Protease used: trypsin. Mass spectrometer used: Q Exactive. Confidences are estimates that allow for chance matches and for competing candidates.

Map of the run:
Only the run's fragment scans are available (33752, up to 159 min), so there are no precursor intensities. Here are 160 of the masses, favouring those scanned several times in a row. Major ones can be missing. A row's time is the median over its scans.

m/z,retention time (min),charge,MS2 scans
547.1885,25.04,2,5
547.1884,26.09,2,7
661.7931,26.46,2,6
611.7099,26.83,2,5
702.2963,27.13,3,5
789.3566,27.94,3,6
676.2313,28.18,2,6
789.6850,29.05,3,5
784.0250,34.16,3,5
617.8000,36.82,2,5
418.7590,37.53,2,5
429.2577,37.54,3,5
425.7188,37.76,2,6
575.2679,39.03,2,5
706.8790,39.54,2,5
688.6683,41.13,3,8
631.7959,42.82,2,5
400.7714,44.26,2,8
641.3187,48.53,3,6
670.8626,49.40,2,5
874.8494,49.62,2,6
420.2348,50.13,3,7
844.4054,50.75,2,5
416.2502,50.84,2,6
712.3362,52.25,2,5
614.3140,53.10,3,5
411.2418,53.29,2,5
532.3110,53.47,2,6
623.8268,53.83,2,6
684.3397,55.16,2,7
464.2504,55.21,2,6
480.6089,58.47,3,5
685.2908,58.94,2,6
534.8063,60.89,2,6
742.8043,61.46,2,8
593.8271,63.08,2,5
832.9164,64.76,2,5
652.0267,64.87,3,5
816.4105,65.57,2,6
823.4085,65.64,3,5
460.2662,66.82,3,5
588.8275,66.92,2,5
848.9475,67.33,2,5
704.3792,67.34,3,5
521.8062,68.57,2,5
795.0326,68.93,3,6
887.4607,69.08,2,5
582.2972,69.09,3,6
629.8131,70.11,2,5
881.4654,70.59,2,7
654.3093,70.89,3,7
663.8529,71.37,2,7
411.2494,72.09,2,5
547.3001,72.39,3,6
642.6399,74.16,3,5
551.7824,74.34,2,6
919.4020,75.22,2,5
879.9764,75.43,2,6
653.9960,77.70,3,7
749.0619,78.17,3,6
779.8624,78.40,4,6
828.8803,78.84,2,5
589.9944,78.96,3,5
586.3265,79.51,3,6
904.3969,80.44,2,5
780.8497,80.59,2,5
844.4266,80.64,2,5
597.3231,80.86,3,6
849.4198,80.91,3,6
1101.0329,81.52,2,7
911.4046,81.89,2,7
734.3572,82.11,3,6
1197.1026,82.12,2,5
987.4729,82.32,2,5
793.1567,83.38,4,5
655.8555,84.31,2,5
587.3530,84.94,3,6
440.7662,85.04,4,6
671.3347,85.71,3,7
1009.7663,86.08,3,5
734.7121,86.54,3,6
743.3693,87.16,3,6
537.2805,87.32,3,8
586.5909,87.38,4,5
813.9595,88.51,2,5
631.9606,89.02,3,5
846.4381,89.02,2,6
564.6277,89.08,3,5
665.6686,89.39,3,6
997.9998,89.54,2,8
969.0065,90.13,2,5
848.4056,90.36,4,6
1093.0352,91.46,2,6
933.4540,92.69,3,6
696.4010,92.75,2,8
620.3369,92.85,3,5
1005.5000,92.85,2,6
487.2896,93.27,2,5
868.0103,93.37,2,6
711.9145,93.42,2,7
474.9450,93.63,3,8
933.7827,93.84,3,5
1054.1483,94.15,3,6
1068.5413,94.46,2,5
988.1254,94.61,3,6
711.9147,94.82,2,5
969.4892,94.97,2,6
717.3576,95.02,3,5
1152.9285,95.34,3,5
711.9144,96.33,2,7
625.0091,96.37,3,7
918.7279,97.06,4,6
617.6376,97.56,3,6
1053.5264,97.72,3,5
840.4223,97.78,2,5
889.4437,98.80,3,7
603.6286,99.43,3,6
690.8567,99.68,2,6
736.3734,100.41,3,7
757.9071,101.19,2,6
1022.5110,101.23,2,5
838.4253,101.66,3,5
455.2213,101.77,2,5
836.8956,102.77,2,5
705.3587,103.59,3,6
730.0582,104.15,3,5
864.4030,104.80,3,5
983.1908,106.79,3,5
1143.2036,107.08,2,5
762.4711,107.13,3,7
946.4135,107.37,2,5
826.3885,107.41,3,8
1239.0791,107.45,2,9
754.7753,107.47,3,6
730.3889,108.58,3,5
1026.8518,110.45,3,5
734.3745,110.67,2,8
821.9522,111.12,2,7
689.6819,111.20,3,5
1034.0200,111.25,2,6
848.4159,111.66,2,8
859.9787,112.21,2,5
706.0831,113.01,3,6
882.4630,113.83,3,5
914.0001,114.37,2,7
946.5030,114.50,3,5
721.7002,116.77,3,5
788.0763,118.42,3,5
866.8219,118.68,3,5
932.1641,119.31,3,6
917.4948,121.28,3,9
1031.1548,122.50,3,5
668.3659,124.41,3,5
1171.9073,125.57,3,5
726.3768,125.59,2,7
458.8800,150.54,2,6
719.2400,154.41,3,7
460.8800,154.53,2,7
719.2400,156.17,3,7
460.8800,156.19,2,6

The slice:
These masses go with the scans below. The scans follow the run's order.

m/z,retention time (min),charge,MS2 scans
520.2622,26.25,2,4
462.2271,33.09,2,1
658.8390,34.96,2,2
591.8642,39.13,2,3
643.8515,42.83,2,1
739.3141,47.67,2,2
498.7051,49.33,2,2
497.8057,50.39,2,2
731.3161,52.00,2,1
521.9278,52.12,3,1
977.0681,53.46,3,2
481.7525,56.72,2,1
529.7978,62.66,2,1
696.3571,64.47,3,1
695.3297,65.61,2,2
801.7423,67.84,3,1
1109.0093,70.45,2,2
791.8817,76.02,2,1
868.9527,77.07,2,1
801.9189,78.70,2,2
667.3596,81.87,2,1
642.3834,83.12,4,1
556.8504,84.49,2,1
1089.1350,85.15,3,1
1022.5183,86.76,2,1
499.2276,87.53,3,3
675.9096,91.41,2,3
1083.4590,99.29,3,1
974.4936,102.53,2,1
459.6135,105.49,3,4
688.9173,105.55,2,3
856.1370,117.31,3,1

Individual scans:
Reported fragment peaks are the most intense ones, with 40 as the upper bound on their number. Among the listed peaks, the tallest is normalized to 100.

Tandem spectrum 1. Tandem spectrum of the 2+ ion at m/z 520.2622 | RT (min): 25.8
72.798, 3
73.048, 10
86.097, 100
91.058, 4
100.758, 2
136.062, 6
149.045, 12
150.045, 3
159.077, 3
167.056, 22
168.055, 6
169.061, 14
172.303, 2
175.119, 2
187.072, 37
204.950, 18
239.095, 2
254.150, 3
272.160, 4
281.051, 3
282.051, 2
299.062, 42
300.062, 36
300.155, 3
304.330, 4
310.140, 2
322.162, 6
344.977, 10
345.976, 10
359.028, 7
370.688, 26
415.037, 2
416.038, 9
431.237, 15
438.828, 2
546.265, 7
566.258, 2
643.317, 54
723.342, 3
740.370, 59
Proposed peptide: EGIPPDQQR (confidence 90%)
Peak labels: 86.097 imm L/I, 159.077 a2, 169.061 b2-H2O, 175.119 y1, 187.072 b2, 272.160 a3, 300.155 b3, 310.140 PPD internal, 322.162 y5^2, 370.688 y6^2, 431.237 y3, 546.265 y4, 566.258 PPDQQ internal, 643.317 y5, 723.342 y6-NH3, 740.370 y6

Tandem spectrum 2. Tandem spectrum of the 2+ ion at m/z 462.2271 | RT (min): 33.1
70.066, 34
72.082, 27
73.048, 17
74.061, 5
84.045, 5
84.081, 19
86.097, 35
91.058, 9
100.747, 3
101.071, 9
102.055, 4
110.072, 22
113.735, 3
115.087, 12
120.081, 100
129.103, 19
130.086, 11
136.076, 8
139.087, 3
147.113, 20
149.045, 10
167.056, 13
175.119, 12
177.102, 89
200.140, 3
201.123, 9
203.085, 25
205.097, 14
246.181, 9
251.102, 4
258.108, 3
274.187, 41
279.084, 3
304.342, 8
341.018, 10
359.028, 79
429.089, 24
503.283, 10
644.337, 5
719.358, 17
Proposed peptide: GFSEEQVK (confidence 70%)
Peak labels: 72.082 imm V, 84.045 imm E-H2O, 84.081 imm K-NH3, 101.071 imm Q, 102.055 imm E, 120.081 imm F, 129.103 y1-H2O, 130.086 y1-NH3, 147.113 y1, 177.102 a2, 205.097 b2, 246.181 y2, 503.283 y4, 719.358 y6

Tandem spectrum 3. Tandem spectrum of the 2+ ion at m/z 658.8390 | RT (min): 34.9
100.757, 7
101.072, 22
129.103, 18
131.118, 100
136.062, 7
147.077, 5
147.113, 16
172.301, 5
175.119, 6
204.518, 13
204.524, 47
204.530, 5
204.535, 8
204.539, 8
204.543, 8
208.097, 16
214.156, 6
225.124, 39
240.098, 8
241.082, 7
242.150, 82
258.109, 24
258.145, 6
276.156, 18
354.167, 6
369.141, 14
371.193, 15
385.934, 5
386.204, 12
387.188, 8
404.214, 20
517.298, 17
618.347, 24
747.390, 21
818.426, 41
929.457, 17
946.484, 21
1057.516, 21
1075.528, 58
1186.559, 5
Proposed peptide: LQEQAETLQEK (confidence 99%)
Peak labels: 101.072 imm Q, 129.103 y1-H2O, 147.113 y1, 214.156 a2, 225.124 b2-NH3, 240.098 QE-H2O internal, 242.150 b2, 258.109 QE internal, 258.145 y2-H2O, 276.156 y2, 354.167 b3-NH3, 371.193 b3, 386.204 y3-H2O, 387.188 y3-NH3, 404.214 y3, 517.298 y4, 618.347 y5, 747.390 y6, 818.426 y7, 929.457 y8-NH3, 946.484 y8, 1057.516 y9-H2O, 1075.528 y9, 1186.559 y10-NH3

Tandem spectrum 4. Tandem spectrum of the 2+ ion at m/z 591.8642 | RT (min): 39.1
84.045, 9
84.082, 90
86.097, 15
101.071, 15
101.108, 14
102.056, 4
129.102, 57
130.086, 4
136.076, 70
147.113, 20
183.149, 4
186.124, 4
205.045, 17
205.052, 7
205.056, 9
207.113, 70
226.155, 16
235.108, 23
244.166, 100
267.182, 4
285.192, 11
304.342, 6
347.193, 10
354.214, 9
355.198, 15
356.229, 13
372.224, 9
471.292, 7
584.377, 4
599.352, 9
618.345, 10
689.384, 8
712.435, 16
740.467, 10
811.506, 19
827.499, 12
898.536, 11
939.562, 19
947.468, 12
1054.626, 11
Proposed peptide: KGVASGVLVQPK (confidence 99%)
Peak labels: 84.045 imm Q-NH3, 84.082 imm K-NH3, 86.097 imm L/I, 101.071 imm Q, 101.108 a1, 129.102 y1-H2O, 130.086 y1-NH3, 147.113 y1, 186.124 b2, 226.155 y2-H2O, 244.166 y2, 267.182 b3-H2O, 285.192 b3, 354.214 y3-H2O, 355.198 y3-NH3, 356.229 b4, 372.224 y3, 471.292 y4, 584.377 y5, 599.352 b7, 712.435 b8, 740.467 y7, 811.506 b9, 827.499 y8, 898.536 y9, 939.562 b10, 1054.626 y11

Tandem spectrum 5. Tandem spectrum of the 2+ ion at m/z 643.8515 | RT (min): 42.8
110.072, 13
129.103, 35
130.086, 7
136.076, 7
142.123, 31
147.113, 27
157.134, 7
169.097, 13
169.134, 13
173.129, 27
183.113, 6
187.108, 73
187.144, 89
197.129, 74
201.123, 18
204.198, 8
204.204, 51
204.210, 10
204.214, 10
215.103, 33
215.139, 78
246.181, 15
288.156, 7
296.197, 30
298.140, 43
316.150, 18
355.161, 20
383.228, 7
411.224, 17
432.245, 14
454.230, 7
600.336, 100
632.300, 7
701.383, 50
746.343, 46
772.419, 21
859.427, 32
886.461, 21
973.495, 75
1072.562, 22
Proposed peptide: LTVSNATPAGEVK (confidence 99%)
Peak labels: 129.103 y1-H2O, 130.086 y1-NH3, 147.113 y1, 169.097 PA internal, 173.129 TV-CO internal, 183.113 TV-H2O internal, 187.108 VS internal, 187.144 a2, 197.129 b2-H2O, 201.123 TV internal, 215.139 b2, 246.181 y2, 288.156 TVS internal, 296.197 b3-H2O, 355.161 PAGE internal, 383.228 b4-H2O, 432.245 y4, 454.230 PAGEV internal, 600.336 y6, 701.383 y7, 772.419 y8, 886.461 y9, 973.495 y10, 1072.562 y11
Likely interfering peptide: DVTLINNQNEK/2 at m/z 644.33, with 215.103 b2, 316.150 b3, 632.300 y5, 746.343 y6, 859.427 y7

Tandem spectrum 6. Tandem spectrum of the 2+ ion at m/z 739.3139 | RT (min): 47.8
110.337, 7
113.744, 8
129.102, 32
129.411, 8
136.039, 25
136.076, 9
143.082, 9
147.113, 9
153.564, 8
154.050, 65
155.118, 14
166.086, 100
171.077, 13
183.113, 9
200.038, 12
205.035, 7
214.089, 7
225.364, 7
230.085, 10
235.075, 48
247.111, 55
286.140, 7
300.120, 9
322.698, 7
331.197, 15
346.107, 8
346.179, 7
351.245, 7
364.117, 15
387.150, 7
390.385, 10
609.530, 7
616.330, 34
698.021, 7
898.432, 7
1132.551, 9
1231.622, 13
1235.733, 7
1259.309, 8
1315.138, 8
Proposed peptide: SM(+15.99)ESEYEM(+15.99)ALQK (confidence 90%)
Peak labels: 129.102 y1-H2O, 136.076 imm Y, 147.113 y1, 171.077 b2-CH4SO, 235.075 b2, 300.120 b3-CH4SO, 346.107 b3-H2O, 364.117 b3, 387.150 b4-CH4SO, 898.432 y7

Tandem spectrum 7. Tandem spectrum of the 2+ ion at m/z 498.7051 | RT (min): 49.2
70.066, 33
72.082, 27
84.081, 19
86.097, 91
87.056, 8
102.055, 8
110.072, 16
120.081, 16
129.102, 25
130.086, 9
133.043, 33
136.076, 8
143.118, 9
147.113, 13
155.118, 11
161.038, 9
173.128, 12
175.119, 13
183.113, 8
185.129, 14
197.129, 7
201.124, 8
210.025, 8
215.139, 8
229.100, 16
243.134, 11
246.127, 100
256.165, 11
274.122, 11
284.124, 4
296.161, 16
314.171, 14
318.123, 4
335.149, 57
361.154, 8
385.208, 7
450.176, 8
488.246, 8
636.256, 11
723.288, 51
Proposed peptide: C(+57.02)LSWDC(+57.02)R (confidence 99%)
Peak labels: 86.097 imm L/I, 133.043 a1, 173.128 LS-CO internal, 175.119 y1, 183.113 LS-H2O internal, 201.124 LS internal, 246.127 a2, 274.122 b2, 318.123 y2-NH3, 335.149 y2, 361.154 b3, 450.176 y3, 636.256 y4, 723.288 y5

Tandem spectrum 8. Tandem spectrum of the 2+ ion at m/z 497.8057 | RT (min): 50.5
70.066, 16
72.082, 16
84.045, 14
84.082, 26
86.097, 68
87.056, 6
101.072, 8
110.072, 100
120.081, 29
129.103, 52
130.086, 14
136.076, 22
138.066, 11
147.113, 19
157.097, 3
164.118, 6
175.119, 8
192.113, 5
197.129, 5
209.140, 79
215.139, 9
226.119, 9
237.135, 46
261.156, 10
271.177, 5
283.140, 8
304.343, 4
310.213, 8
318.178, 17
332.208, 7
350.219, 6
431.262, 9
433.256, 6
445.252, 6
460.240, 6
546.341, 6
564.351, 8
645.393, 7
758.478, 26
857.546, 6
Proposed peptide: HVLTLLGNK (confidence 99%)
Peak labels: 72.082 imm V, 84.082 imm K-NH3, 86.097 imm L/I, 87.056 imm N, 110.072 imm H, 129.103 y1-H2O, 130.086 y1-NH3, 147.113 y1, 197.129 LT-H2O internal, 209.140 a2, 215.139 LT internal, 237.135 b2, 261.156 y2, 318.178 y3, 332.208 b3-H2O, 350.219 b3, 431.262 y4, 433.256 b4-H2O, 546.341 b5-H2O, 564.351 b5, 645.393 y6, 758.478 y7, 857.546 y8

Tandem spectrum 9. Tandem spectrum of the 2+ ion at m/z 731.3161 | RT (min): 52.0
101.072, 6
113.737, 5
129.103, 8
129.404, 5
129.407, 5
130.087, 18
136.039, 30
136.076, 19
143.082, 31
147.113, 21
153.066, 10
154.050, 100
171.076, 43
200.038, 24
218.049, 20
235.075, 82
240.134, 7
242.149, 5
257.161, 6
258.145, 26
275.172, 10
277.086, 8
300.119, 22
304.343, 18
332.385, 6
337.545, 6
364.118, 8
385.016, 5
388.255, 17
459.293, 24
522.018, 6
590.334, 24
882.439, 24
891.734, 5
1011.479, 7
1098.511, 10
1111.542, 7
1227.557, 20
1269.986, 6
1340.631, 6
Compared with scan 6, the neutral mass is about 16.00 Da lighter. Shared peaks include that scan's b2, b3 and y1. Moved by the same mass: scan 6's y7 to 882.439.
Proposed peptide: SM(+15.99)ESEYEMALQK (confidence 99%)
Peak labels: 101.072 imm Q, 129.103 y1-H2O, 130.087 y1-NH3, 136.076 imm Y, 147.113 y1, 171.076 b2-CH4SO, 235.075 b2, 242.149 LQ internal, 257.161 y2-H2O, 258.145 y2-NH3, 275.172 y2, 277.086 M(+15.99)E internal, 300.119 b3-CH4SO, 364.118 b3, 388.255 y3, 459.293 y4, 590.334 y5, 882.439 y7, 1011.479 y8, 1098.511 y9, 1227.557 y10

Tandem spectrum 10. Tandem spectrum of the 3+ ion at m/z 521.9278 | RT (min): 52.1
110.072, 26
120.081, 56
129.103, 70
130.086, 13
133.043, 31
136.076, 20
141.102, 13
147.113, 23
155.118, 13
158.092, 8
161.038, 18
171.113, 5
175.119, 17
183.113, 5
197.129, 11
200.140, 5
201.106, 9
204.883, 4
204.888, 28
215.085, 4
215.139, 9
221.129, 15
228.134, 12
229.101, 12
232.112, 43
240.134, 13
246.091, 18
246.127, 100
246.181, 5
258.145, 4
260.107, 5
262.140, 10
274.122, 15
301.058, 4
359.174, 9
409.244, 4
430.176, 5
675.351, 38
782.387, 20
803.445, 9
Proposed peptide: C(+57.02)IMNLEKPTAC(+57.02)VK (confidence 90%)
Peak labels: 129.103 y1-H2O, 130.086 y1-NH3, 133.043 a1, 147.113 y1, 246.127 a2, 246.181 y2, 274.122 b2, 359.174 IMN internal, 430.176 PTAC(+57.02) internal, 675.351 y6, 782.387 parent^2, 803.445 y7

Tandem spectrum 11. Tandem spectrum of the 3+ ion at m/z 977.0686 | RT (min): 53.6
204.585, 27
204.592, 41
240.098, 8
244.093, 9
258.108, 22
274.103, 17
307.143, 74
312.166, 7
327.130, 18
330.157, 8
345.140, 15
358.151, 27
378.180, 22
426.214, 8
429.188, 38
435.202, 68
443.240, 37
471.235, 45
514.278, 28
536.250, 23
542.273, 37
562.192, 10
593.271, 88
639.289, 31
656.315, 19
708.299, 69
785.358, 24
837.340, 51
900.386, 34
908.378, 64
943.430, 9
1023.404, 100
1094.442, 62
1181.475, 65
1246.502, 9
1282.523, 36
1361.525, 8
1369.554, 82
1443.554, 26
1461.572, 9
Proposed peptide: IGGGWANEDGC(+57.02)QDTVSTSADAEDGTGAC(+57.02)K (confidence 99%)
Peak labels: 244.093 NE internal, 258.108 ADA internal, 274.103 SAD internal, 307.143 y2, 327.130 QDT-H2O internal, 345.140 QDT internal, 358.151 GGGW internal, 378.180 y3, 429.188 GWAN internal, 435.202 y4, 443.240 a5, 471.235 b5, 514.278 a6, 536.250 y5, 542.273 b6, 593.271 y6, 639.289 b7-NH3, 656.315 b7, 708.299 y7, 785.358 b8, 837.340 y8, 900.386 b9, 908.378 y9, 1023.404 y10, 1094.442 y11, 1181.475 y12, 1282.523 y13, 1369.554 y14, 1443.554 b14-H2O, 1461.572 b14

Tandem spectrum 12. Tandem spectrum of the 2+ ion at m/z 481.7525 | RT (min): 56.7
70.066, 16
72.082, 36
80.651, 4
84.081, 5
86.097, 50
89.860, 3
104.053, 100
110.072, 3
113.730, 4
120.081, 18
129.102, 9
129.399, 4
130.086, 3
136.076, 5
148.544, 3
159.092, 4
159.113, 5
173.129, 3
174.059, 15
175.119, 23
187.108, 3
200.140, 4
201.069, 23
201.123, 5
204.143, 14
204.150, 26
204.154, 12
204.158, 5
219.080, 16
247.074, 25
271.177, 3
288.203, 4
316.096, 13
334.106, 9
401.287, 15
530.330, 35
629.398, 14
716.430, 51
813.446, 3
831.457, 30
Proposed peptide: MDSVEILR (confidence 99%)
Peak labels: 72.082 imm V, 86.097 imm L/I, 104.053 imm M, 159.113 SV-CO internal, 175.119 y1, 187.108 SV internal, 219.080 a2, 247.074 b2, 271.177 y2-NH3, 288.203 y2, 316.096 b3-H2O, 334.106 b3, 401.287 y3, 530.330 y4, 629.398 y5, 716.430 y6, 813.446 y7-H2O, 831.457 y7

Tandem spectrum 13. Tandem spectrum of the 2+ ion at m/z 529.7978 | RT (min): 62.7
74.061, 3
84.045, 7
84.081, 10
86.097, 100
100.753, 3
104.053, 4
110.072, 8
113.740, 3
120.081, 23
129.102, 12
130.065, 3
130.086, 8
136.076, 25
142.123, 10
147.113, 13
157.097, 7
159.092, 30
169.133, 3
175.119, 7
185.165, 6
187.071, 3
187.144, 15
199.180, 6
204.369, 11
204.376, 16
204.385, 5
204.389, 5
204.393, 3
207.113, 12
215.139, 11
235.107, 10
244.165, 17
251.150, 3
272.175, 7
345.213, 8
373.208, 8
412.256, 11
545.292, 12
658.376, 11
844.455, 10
Proposed peptide: LTWIAETPK (confidence 99%)
Peak labels: 74.061 imm T, 84.045 imm E-H2O, 84.081 imm K-NH3, 86.097 imm L/I, 129.102 y1-H2O, 130.086 y1-NH3, 147.113 y1, 159.092 imm W, 187.144 a2, 215.139 b2, 244.165 y2, 345.213 y3, 545.292 y5, 658.376 y6, 844.455 y7

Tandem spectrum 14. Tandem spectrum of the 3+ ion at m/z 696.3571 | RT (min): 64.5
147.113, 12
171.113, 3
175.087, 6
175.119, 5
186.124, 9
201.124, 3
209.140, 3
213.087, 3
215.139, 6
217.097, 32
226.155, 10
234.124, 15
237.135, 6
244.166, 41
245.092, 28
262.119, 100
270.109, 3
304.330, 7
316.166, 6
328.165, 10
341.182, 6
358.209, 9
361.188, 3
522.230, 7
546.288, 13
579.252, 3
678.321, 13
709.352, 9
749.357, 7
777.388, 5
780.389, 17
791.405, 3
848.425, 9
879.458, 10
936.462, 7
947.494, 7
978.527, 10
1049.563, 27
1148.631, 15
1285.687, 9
Proposed peptide: FNVGPDATHVAVVAYSTNPK (confidence 99%)
Peak labels: 147.113 y1, 171.113 VA internal, 209.140 HV-CO internal, 213.087 PD internal, 226.155 y2-H2O, 234.124 a2, 237.135 HV internal, 244.166 y2, 245.092 b2-NH3, 262.119 b2, 270.109 GPD internal, 341.182 y3-NH3, 358.209 y3, 361.188 b3, 522.230 PDATH internal, 546.288 y5, 709.352 y6, 780.389 y7, 879.458 y8, 978.527 y9, 1049.563 y10, 1148.631 y11, 1285.687 y12

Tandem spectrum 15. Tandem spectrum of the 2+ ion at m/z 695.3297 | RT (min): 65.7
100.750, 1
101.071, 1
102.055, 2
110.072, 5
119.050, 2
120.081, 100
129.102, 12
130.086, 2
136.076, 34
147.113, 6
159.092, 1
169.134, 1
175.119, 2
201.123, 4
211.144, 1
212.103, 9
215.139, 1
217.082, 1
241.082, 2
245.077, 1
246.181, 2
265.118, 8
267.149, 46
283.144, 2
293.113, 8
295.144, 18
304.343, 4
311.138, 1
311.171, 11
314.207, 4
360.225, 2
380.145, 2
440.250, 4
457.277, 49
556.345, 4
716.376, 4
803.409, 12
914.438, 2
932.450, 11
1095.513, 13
Proposed peptide: FFYESC(+57.02)VPNVK (confidence 99%)
Peak labels: 102.055 imm E, 120.081 imm F, 129.102 y1-H2O, 130.086 y1-NH3, 136.076 imm Y, 147.113 y1, 212.103 PN internal, 217.082 ES internal, 246.181 y2, 265.118 YE-CO internal, 267.149 a2, 283.144 FY-CO internal, 293.113 YE internal, 295.144 b2, 311.138 FY internal, 311.171 VPN internal, 360.225 y3, 380.145 YES internal, 440.250 y4-NH3, 457.277 y4, 556.345 y5, 716.376 y6, 803.409 y7, 914.438 y8-H2O, 932.450 y8, 1095.513 y9

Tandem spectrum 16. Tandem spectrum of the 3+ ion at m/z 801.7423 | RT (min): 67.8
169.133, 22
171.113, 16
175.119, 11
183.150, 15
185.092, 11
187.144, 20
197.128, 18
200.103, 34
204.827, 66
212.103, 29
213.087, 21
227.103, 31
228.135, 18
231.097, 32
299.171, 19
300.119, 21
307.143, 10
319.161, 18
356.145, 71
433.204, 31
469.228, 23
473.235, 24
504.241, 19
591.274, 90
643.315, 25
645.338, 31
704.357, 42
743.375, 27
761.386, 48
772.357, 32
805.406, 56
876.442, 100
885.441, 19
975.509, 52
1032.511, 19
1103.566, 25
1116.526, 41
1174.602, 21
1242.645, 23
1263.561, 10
Proposed peptide: M(+15.99)SKPVTTPEEIAQVATISANGDK (confidence 99%)
Peak labels: 169.133 PV-CO internal, 171.113 VA internal, 197.128 PV internal, 200.103 AQ internal, 227.103 PE internal, 228.135 QV internal, 299.171 b3-CH4SO, 319.161 y3, 356.145 PEE internal, 433.204 y4, 469.228 PEEI internal, 504.241 y5, 591.274 y6, 643.315 b6-NH3, 704.357 y7, 743.375 b7-H2O, 761.386 b7, 805.406 y8, 876.442 y9, 975.509 y10, 1103.566 y11, 1116.526 b10, 1174.602 y12

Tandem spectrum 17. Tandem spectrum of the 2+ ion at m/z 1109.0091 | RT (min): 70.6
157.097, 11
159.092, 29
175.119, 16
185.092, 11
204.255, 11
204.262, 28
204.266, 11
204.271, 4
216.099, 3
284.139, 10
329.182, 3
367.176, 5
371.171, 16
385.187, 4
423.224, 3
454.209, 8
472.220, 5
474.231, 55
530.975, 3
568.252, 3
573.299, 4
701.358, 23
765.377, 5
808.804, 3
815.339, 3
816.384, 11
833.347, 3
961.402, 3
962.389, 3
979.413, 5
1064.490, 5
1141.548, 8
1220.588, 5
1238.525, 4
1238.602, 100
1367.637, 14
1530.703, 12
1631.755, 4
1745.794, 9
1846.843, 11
Proposed peptide: SPWTNTYEPPLDDGAVPSDR (confidence 99%)
Peak labels: 157.097 a2, 159.092 imm W, 175.119 y1, 185.092 b2, 216.099 TN internal, 284.139 PW internal, 367.176 PWT-H2O internal, 371.171 b3, 385.187 PWT internal, 423.224 PPLD internal, 454.209 b4-H2O, 472.220 b4, 474.231 y4, 568.252 b5-H2O, 573.299 y5, 701.358 y7, 816.384 y8, 833.347 b7-NH3, 961.402 b8-H2O, 962.389 b8-NH3, 979.413 b8, 1141.548 y11, 1220.588 y12-H2O, 1238.602 y12, 1367.637 y13, 1530.703 y14, 1631.755 y15, 1745.794 y16, 1846.843 y17

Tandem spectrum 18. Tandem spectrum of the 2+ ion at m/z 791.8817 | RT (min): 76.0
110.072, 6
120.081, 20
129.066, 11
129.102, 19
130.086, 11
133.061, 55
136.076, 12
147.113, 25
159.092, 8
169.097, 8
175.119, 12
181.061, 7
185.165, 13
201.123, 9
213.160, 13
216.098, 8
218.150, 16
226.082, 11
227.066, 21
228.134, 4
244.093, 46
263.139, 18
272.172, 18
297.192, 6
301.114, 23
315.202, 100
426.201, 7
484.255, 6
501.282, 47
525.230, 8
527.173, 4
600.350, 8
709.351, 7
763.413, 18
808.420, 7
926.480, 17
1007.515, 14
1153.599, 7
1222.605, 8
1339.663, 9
Proposed peptide: DQGENLYYVWPAK (confidence 99%)
Peak labels: 129.102 y1-H2O, 130.086 y1-NH3, 136.076 imm Y, 147.113 y1, 159.092 imm W, 169.097 PA internal, 201.123 y2-NH3, 216.098 a2, 218.150 y2, 226.082 b2-H2O, 227.066 b2-NH3, 228.134 NL internal, 244.093 b2, 263.139 YV internal, 297.192 y3-H2O, 301.114 b3, 315.202 y3, 426.201 YYV internal, 484.255 y4-NH3, 501.282 y4, 527.173 b5-NH3, 600.350 y5, 763.413 y6, 926.480 y7, 1153.599 y9, 1339.663 y11

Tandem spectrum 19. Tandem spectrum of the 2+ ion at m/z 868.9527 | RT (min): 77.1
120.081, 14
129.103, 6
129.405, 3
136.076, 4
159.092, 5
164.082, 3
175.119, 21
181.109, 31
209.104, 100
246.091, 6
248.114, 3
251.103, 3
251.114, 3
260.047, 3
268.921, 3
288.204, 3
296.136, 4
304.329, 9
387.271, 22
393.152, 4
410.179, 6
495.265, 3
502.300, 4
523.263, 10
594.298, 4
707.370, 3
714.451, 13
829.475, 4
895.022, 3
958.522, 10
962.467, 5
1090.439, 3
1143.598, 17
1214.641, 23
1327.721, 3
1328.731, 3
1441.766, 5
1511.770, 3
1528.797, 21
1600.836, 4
Proposed peptide: HASNLANAEDIVDVLR (confidence 99%)
Peak labels: 175.119 y1, 181.109 a2, 209.104 b2, 288.204 y2, 296.136 b3, 387.271 y3, 393.152 b4-NH3, 410.179 b4, 495.265 a5, 502.300 y4, 523.263 b5, 594.298 b6, 714.451 y6, 829.475 y7, 958.522 y8, 1143.598 y10, 1214.641 y11, 1327.721 y12, 1328.731 y12 iso1, 1441.766 y13, 1511.770 y14-NH3, 1528.797 y14

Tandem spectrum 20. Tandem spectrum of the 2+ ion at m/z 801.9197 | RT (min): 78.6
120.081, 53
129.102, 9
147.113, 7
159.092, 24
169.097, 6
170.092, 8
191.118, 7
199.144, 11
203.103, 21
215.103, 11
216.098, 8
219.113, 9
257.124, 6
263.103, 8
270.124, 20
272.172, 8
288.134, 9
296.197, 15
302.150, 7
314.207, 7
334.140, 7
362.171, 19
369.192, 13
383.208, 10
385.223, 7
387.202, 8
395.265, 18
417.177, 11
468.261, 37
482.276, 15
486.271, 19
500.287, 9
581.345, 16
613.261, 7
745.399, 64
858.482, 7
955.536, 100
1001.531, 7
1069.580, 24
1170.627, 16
Proposed peptide: VDFATNPLPGAFTPR (confidence 99%)
Peak labels: 120.081 imm F, 191.118 FA-CO internal, 215.103 b2, 216.098 TN internal, 219.113 FA internal, 263.103 DF internal, 272.172 y2, 334.140 DFA internal, 362.171 b3, 745.399 y7, 858.482 y8, 955.536 y9, 1069.580 y10, 1170.627 y11

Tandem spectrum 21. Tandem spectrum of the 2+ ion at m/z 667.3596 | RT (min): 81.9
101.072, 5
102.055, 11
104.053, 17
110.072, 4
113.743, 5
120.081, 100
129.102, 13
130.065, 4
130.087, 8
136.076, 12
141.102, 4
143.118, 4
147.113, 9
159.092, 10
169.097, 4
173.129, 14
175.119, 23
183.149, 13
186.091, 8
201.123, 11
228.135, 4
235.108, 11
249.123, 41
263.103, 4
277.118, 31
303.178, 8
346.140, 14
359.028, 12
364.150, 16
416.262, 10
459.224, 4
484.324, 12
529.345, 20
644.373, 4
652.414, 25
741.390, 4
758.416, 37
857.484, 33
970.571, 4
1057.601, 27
Proposed peptide: FESLVNDLIQR (confidence 99%)
Peak labels: 101.072 imm Q, 102.055 imm E, 120.081 imm F, 173.129 SL-CO internal, 175.119 y1, 201.123 SL internal, 249.123 a2, 277.118 b2, 303.178 y2, 346.140 b3-H2O, 364.150 b3, 416.262 y3, 459.224 b4-H2O, 529.345 y4, 644.373 y5, 741.390 y6-NH3, 758.416 y6, 857.484 y7, 970.571 y8, 1057.601 y9

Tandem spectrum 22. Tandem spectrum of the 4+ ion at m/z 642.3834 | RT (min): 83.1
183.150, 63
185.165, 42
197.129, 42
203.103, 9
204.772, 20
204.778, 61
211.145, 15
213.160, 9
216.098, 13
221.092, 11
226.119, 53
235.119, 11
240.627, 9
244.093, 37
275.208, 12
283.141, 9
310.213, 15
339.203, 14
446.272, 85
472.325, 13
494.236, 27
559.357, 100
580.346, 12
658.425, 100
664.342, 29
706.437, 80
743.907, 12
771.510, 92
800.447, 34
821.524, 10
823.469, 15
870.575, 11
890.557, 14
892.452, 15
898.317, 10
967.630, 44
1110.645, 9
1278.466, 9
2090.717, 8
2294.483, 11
Proposed peptide: NELHGLLDKPQLAGIPVLVLGNKK (confidence 99%)
Peak labels: 183.150 IP-CO internal, 185.165 VL-CO internal, 197.129 PV internal, 211.145 IP internal, 213.160 VL internal, 216.098 a2, 226.119 PQ internal, 244.093 b2, 275.208 y2, 310.213 IPV internal, 339.203 PQL internal, 446.272 y4, 494.236 b4, 559.357 y5, 580.346 PQLAGI internal, 658.425 y6, 664.342 b6, 743.907 b14^2, 771.510 y7, 800.447 b15^2, 870.575 y8, 892.452 b8, 967.630 y9

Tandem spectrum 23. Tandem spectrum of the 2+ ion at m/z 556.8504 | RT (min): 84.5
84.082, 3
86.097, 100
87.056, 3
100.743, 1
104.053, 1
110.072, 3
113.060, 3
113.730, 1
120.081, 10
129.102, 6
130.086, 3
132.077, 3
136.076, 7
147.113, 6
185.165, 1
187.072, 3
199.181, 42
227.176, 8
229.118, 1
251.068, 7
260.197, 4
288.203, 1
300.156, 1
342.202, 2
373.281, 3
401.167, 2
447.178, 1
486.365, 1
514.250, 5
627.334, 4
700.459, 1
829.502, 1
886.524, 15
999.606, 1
Proposed peptide: LLGEVDLLIK (confidence 90%)
Peak labels: 84.082 imm K-NH3, 86.097 imm L/I, 129.102 y1-H2O, 130.086 y1-NH3, 147.113 y1, 187.072 GE internal, 199.181 a2, 227.176 b2, 229.118 EV internal, 260.197 y2, 300.156 LGE internal, 342.202 DLL internal, 373.281 y3, 401.167 GEVD internal, 486.365 y4, 627.334 b6, 700.459 y6, 829.502 y7, 886.524 y8, 999.606 y9

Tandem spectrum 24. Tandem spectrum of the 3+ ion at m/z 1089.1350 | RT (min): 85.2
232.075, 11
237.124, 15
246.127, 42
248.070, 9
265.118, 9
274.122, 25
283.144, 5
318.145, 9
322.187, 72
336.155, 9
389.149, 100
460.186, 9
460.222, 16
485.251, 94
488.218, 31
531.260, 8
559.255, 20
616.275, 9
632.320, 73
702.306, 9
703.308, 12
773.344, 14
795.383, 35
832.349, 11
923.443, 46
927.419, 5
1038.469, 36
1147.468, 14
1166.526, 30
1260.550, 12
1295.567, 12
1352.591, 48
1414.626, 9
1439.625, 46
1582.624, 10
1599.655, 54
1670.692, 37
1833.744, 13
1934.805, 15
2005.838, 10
Proposed peptide: C(+57.02)LDVAGSEGSGNIATYAC(+57.02)SGEQDQYFYFR (confidence 99%)
Peak labels: 232.075 AC(+57.02) internal, 237.124 TY-CO internal, 246.127 a2, 248.070 C(+57.02)S internal, 265.118 TY internal, 274.122 b2, 318.145 ATY-H2O internal, 322.187 y2, 336.155 ATY internal, 389.149 b3, 460.222 a4, 485.251 y3, 488.218 b4, 531.260 a5, 559.255 b5, 616.275 b6, 632.320 y4, 703.308 b7, 795.383 y5, 832.349 b8, 923.443 y6, 1038.469 y7, 1147.468 b12, 1166.526 y8, 1260.550 b13, 1295.567 y9, 1352.591 y10, 1414.626 b15-H2O, 1439.625 y11, 1582.624 y12-NH3, 1599.655 y12, 1670.692 y13, 1833.744 y14, 1934.805 y15, 2005.838 y16

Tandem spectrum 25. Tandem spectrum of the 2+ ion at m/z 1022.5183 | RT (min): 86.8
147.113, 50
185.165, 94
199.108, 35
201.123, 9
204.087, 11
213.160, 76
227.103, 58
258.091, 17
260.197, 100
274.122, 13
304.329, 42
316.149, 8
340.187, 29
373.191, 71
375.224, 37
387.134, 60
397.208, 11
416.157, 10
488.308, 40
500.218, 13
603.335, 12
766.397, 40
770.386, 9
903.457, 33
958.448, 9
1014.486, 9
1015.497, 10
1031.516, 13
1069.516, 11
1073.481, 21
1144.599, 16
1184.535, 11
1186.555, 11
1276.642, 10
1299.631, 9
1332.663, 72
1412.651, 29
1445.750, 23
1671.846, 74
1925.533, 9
Proposed peptide: VLC(+57.02)PELGMLQHYDIN(+0.98)LK (confidence 99%)
Peak labels: 147.113 y1, 185.165 a2, 199.108 PE-CO internal, 213.160 b2, 227.103 PE internal, 258.091 C(+57.02)P internal, 260.197 y2, 274.122 LC(+57.02) internal, 340.187 PEL internal, 373.191 b3, 375.224 y3, 387.134 C(+57.02)PE internal, 397.208 PELG internal, 416.157 HYD internal, 488.308 y4, 500.218 LC(+57.02)PE internal, 603.335 y5, 766.397 y6, 903.457 y7, 1014.486 y8-NH3, 1015.497 y8-NH3 iso1, 1031.516 y8, 1144.599 y9, 1332.663 y11, 1445.750 y12, 1671.846 y14

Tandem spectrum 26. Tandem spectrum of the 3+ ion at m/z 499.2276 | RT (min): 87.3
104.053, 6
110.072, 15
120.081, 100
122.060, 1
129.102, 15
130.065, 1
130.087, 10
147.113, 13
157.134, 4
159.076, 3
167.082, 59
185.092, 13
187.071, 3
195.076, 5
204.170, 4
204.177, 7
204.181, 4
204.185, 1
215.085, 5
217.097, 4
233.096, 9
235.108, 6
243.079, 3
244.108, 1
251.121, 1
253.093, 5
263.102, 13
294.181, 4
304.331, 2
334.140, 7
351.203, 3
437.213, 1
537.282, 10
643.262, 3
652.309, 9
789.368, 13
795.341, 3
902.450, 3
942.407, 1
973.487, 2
Proposed peptide: EMFDALHDWGFK (confidence 99%)
Peak labels: 104.053 imm M, 110.072 imm H, 120.081 imm F, 129.102 y1-H2O, 130.087 y1-NH3, 147.113 y1, 159.076 DA-CO internal, 187.071 DA internal, 233.096 a2, 235.108 FD-CO internal, 243.079 b2-H2O, 244.108 WG internal, 253.093 HD internal, 263.102 FD internal, 294.181 y2, 334.140 FDA internal, 351.203 y3, 437.213 DALH internal, 537.282 y4, 652.309 y5, 789.368 y6, 902.450 y7, 973.487 y8

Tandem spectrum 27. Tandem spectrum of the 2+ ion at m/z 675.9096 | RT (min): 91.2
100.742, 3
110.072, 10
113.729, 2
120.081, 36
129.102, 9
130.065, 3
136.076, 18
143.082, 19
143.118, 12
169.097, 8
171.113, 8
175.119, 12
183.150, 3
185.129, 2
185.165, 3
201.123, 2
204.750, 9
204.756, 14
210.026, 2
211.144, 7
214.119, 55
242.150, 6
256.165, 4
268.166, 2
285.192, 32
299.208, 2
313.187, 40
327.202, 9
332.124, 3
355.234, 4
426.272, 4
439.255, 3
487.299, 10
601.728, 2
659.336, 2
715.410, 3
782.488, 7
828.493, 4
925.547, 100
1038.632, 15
Proposed peptide: AAAVIPLLDLAQR (confidence 99%)
Peak labels: 143.082 b2, 143.118 AV-CO internal, 171.113 AV internal, 175.119 y1, 183.150 IP-CO internal, 185.129 LA internal, 211.144 IP internal, 214.119 b3, 242.150 AAV internal, 285.192 a4, 313.187 b4, 355.234 AAVI internal, 426.272 b5, 439.255 PLLD internal, 487.299 y4, 715.410 y6, 828.493 y7, 925.547 y8, 1038.632 y9

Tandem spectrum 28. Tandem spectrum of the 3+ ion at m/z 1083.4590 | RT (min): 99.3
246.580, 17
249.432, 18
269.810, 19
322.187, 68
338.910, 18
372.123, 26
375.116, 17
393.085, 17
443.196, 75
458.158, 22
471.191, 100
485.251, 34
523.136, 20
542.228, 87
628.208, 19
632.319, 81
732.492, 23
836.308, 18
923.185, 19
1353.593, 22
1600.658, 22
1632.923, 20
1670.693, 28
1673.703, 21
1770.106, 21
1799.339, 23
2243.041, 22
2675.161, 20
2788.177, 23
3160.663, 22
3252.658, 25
Proposed peptide: C(+39.99)LDVAGSEGSGNIATYAC(+57.02)SGEQDQYFYFR (confidence 40%)
Peak labels: 322.187 y2, 372.123 b3, 443.196 a4, 471.191 b4, 485.251 y3, 542.228 b5, 632.319 y4, 1670.693 y13

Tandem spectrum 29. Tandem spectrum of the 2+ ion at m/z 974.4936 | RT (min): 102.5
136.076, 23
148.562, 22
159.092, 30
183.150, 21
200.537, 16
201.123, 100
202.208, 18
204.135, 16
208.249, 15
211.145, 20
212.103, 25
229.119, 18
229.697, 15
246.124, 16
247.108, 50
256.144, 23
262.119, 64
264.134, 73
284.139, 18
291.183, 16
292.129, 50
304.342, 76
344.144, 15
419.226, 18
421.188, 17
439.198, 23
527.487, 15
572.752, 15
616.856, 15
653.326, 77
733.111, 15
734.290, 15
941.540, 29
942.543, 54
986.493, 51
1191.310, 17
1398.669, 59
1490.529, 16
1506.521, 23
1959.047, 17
Proposed peptide: no confident match

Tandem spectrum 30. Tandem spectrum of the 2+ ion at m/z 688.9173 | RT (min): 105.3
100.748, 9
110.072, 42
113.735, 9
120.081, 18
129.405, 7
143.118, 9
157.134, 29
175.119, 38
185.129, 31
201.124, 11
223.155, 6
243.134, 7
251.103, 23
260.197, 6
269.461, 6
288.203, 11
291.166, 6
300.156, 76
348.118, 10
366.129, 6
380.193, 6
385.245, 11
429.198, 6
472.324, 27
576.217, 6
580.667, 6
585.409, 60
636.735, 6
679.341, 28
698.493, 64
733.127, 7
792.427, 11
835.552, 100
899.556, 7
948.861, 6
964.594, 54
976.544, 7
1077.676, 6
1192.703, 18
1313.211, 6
Proposed peptide: IADLEHILALLR (confidence 99%)
Peak labels: 110.072 imm H, 157.134 a2, 175.119 y1, 185.129 b2, 243.134 LE internal, 288.203 y2, 300.156 b3, 380.193 LEH internal, 429.198 ADLE internal, 472.324 y4, 585.409 y5, 679.341 b6, 698.493 y6, 792.427 b7, 835.552 y7, 964.594 y8, 976.544 b9, 1077.676 y9, 1192.703 y10

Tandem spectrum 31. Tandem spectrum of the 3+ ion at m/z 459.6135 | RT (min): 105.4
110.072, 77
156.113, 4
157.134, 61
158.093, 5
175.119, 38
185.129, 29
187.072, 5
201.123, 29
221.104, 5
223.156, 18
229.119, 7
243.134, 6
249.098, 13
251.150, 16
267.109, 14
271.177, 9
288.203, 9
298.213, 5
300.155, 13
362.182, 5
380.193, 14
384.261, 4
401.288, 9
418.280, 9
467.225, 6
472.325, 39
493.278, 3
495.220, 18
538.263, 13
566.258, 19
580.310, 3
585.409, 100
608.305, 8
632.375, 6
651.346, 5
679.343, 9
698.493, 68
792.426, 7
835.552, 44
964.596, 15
The same neutral mass as scan 30, in a different charge state and at about the same time. The peaks in common include scan 30's b7, y1, y2, y4, y5, y6, y7 and y8.
Proposed peptide: IADLEHILALLR (confidence 99%)
Peak labels: 110.072 imm H, 157.134 a2, 158.093 y1-NH3, 175.119 y1, 185.129 b2, 187.072 AD internal, 201.123 DL-CO internal, 223.156 HI-CO internal, 229.119 DL internal, 243.134 LE internal, 249.098 EH-H2O internal, 251.150 HI internal, 267.109 EH internal, 271.177 y2-NH3, 288.203 y2, 298.213 ILA internal, 300.155 b3, 362.182 LEH-H2O internal, 380.193 LEH internal, 384.261 y3-NH3, 401.288 y3, 418.280 y7^2, 472.325 y4, 493.278 LEHI internal, 495.220 DLEH internal, 585.409 y5, 632.375 y11^2, 651.346 a6, 679.343 b6, 698.493 y6, 792.426 b7, 835.552 y7, 964.596 y8

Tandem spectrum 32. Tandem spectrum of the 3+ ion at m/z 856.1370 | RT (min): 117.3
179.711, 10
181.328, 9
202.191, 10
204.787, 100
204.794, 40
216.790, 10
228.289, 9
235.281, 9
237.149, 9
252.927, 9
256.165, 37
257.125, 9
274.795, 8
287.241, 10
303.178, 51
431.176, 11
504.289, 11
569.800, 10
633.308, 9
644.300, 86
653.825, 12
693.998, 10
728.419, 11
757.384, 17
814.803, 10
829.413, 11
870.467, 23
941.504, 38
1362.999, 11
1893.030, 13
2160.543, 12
Proposed peptide: AALIMQVLSLTDQQIALLPEDQR (confidence 90%)
Peak labels: 256.165 b3, 257.125 QQ internal, 303.178 y2, 644.300 y5, 757.384 y6, 870.467 y7, 941.504 y8

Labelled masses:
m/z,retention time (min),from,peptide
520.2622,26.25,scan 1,EGIPPDQQR
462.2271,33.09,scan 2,GFSEEQVK (uncertain)
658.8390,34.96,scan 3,LQEQAETLQEK
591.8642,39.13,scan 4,KGVASGVLVQPK
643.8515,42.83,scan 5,LTVSNATPAGEVK
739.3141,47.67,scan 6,SM(+15.99)ESEYEM(+15.99)ALQK
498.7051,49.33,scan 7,C(+57.02)LSWDC(+57.02)R
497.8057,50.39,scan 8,HVLTLLGNK
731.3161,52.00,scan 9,SM(+15.99)ESEYEMALQK
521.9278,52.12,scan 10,C(+57.02)IMNLEKPTAC(+57.02)VK
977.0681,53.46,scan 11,IGGGWANEDGC(+57.02)QDTVSTSADAEDGTGAC(+57.02)K
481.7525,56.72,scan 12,MDSVEILR
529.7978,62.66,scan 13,LTWIAETPK
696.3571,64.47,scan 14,FNVGPDATHVAVVAYSTNPK
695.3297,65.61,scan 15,FFYESC(+57.02)VPNVK
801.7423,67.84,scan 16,M(+15.99)SKPVTTPEEIAQVATISANGDK
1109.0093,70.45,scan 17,SPWTNTYEPPLDDGAVPSDR
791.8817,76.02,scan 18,DQGENLYYVWPAK
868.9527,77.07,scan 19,HASNLANAEDIVDVLR
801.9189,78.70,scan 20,VDFATNPLPGAFTPR
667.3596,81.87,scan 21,FESLVNDLIQR
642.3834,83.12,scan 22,NELHGLLDKPQLAGIPVLVLGNKK
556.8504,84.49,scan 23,LLGEVDLLIK
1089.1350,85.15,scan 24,C(+57.02)LDVAGSEGSGNIATYAC(+57.02)SGEQDQYFYFR
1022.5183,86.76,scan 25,VLC(+57.02)PELGMLQHYDIN(+0.98)LK
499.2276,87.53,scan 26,EMFDALHDWGFK
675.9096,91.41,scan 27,AAAVIPLLDLAQR
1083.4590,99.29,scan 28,C(+39.99)LDVAGSEGSGNIATYAC(+57.02)SGEQDQYFYFR (only a guess)
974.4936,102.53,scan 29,no label
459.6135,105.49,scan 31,IADLEHILALLR
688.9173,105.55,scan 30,IADLEHILALLR
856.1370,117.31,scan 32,AALIMQVLSLTDQQIALLPEDQR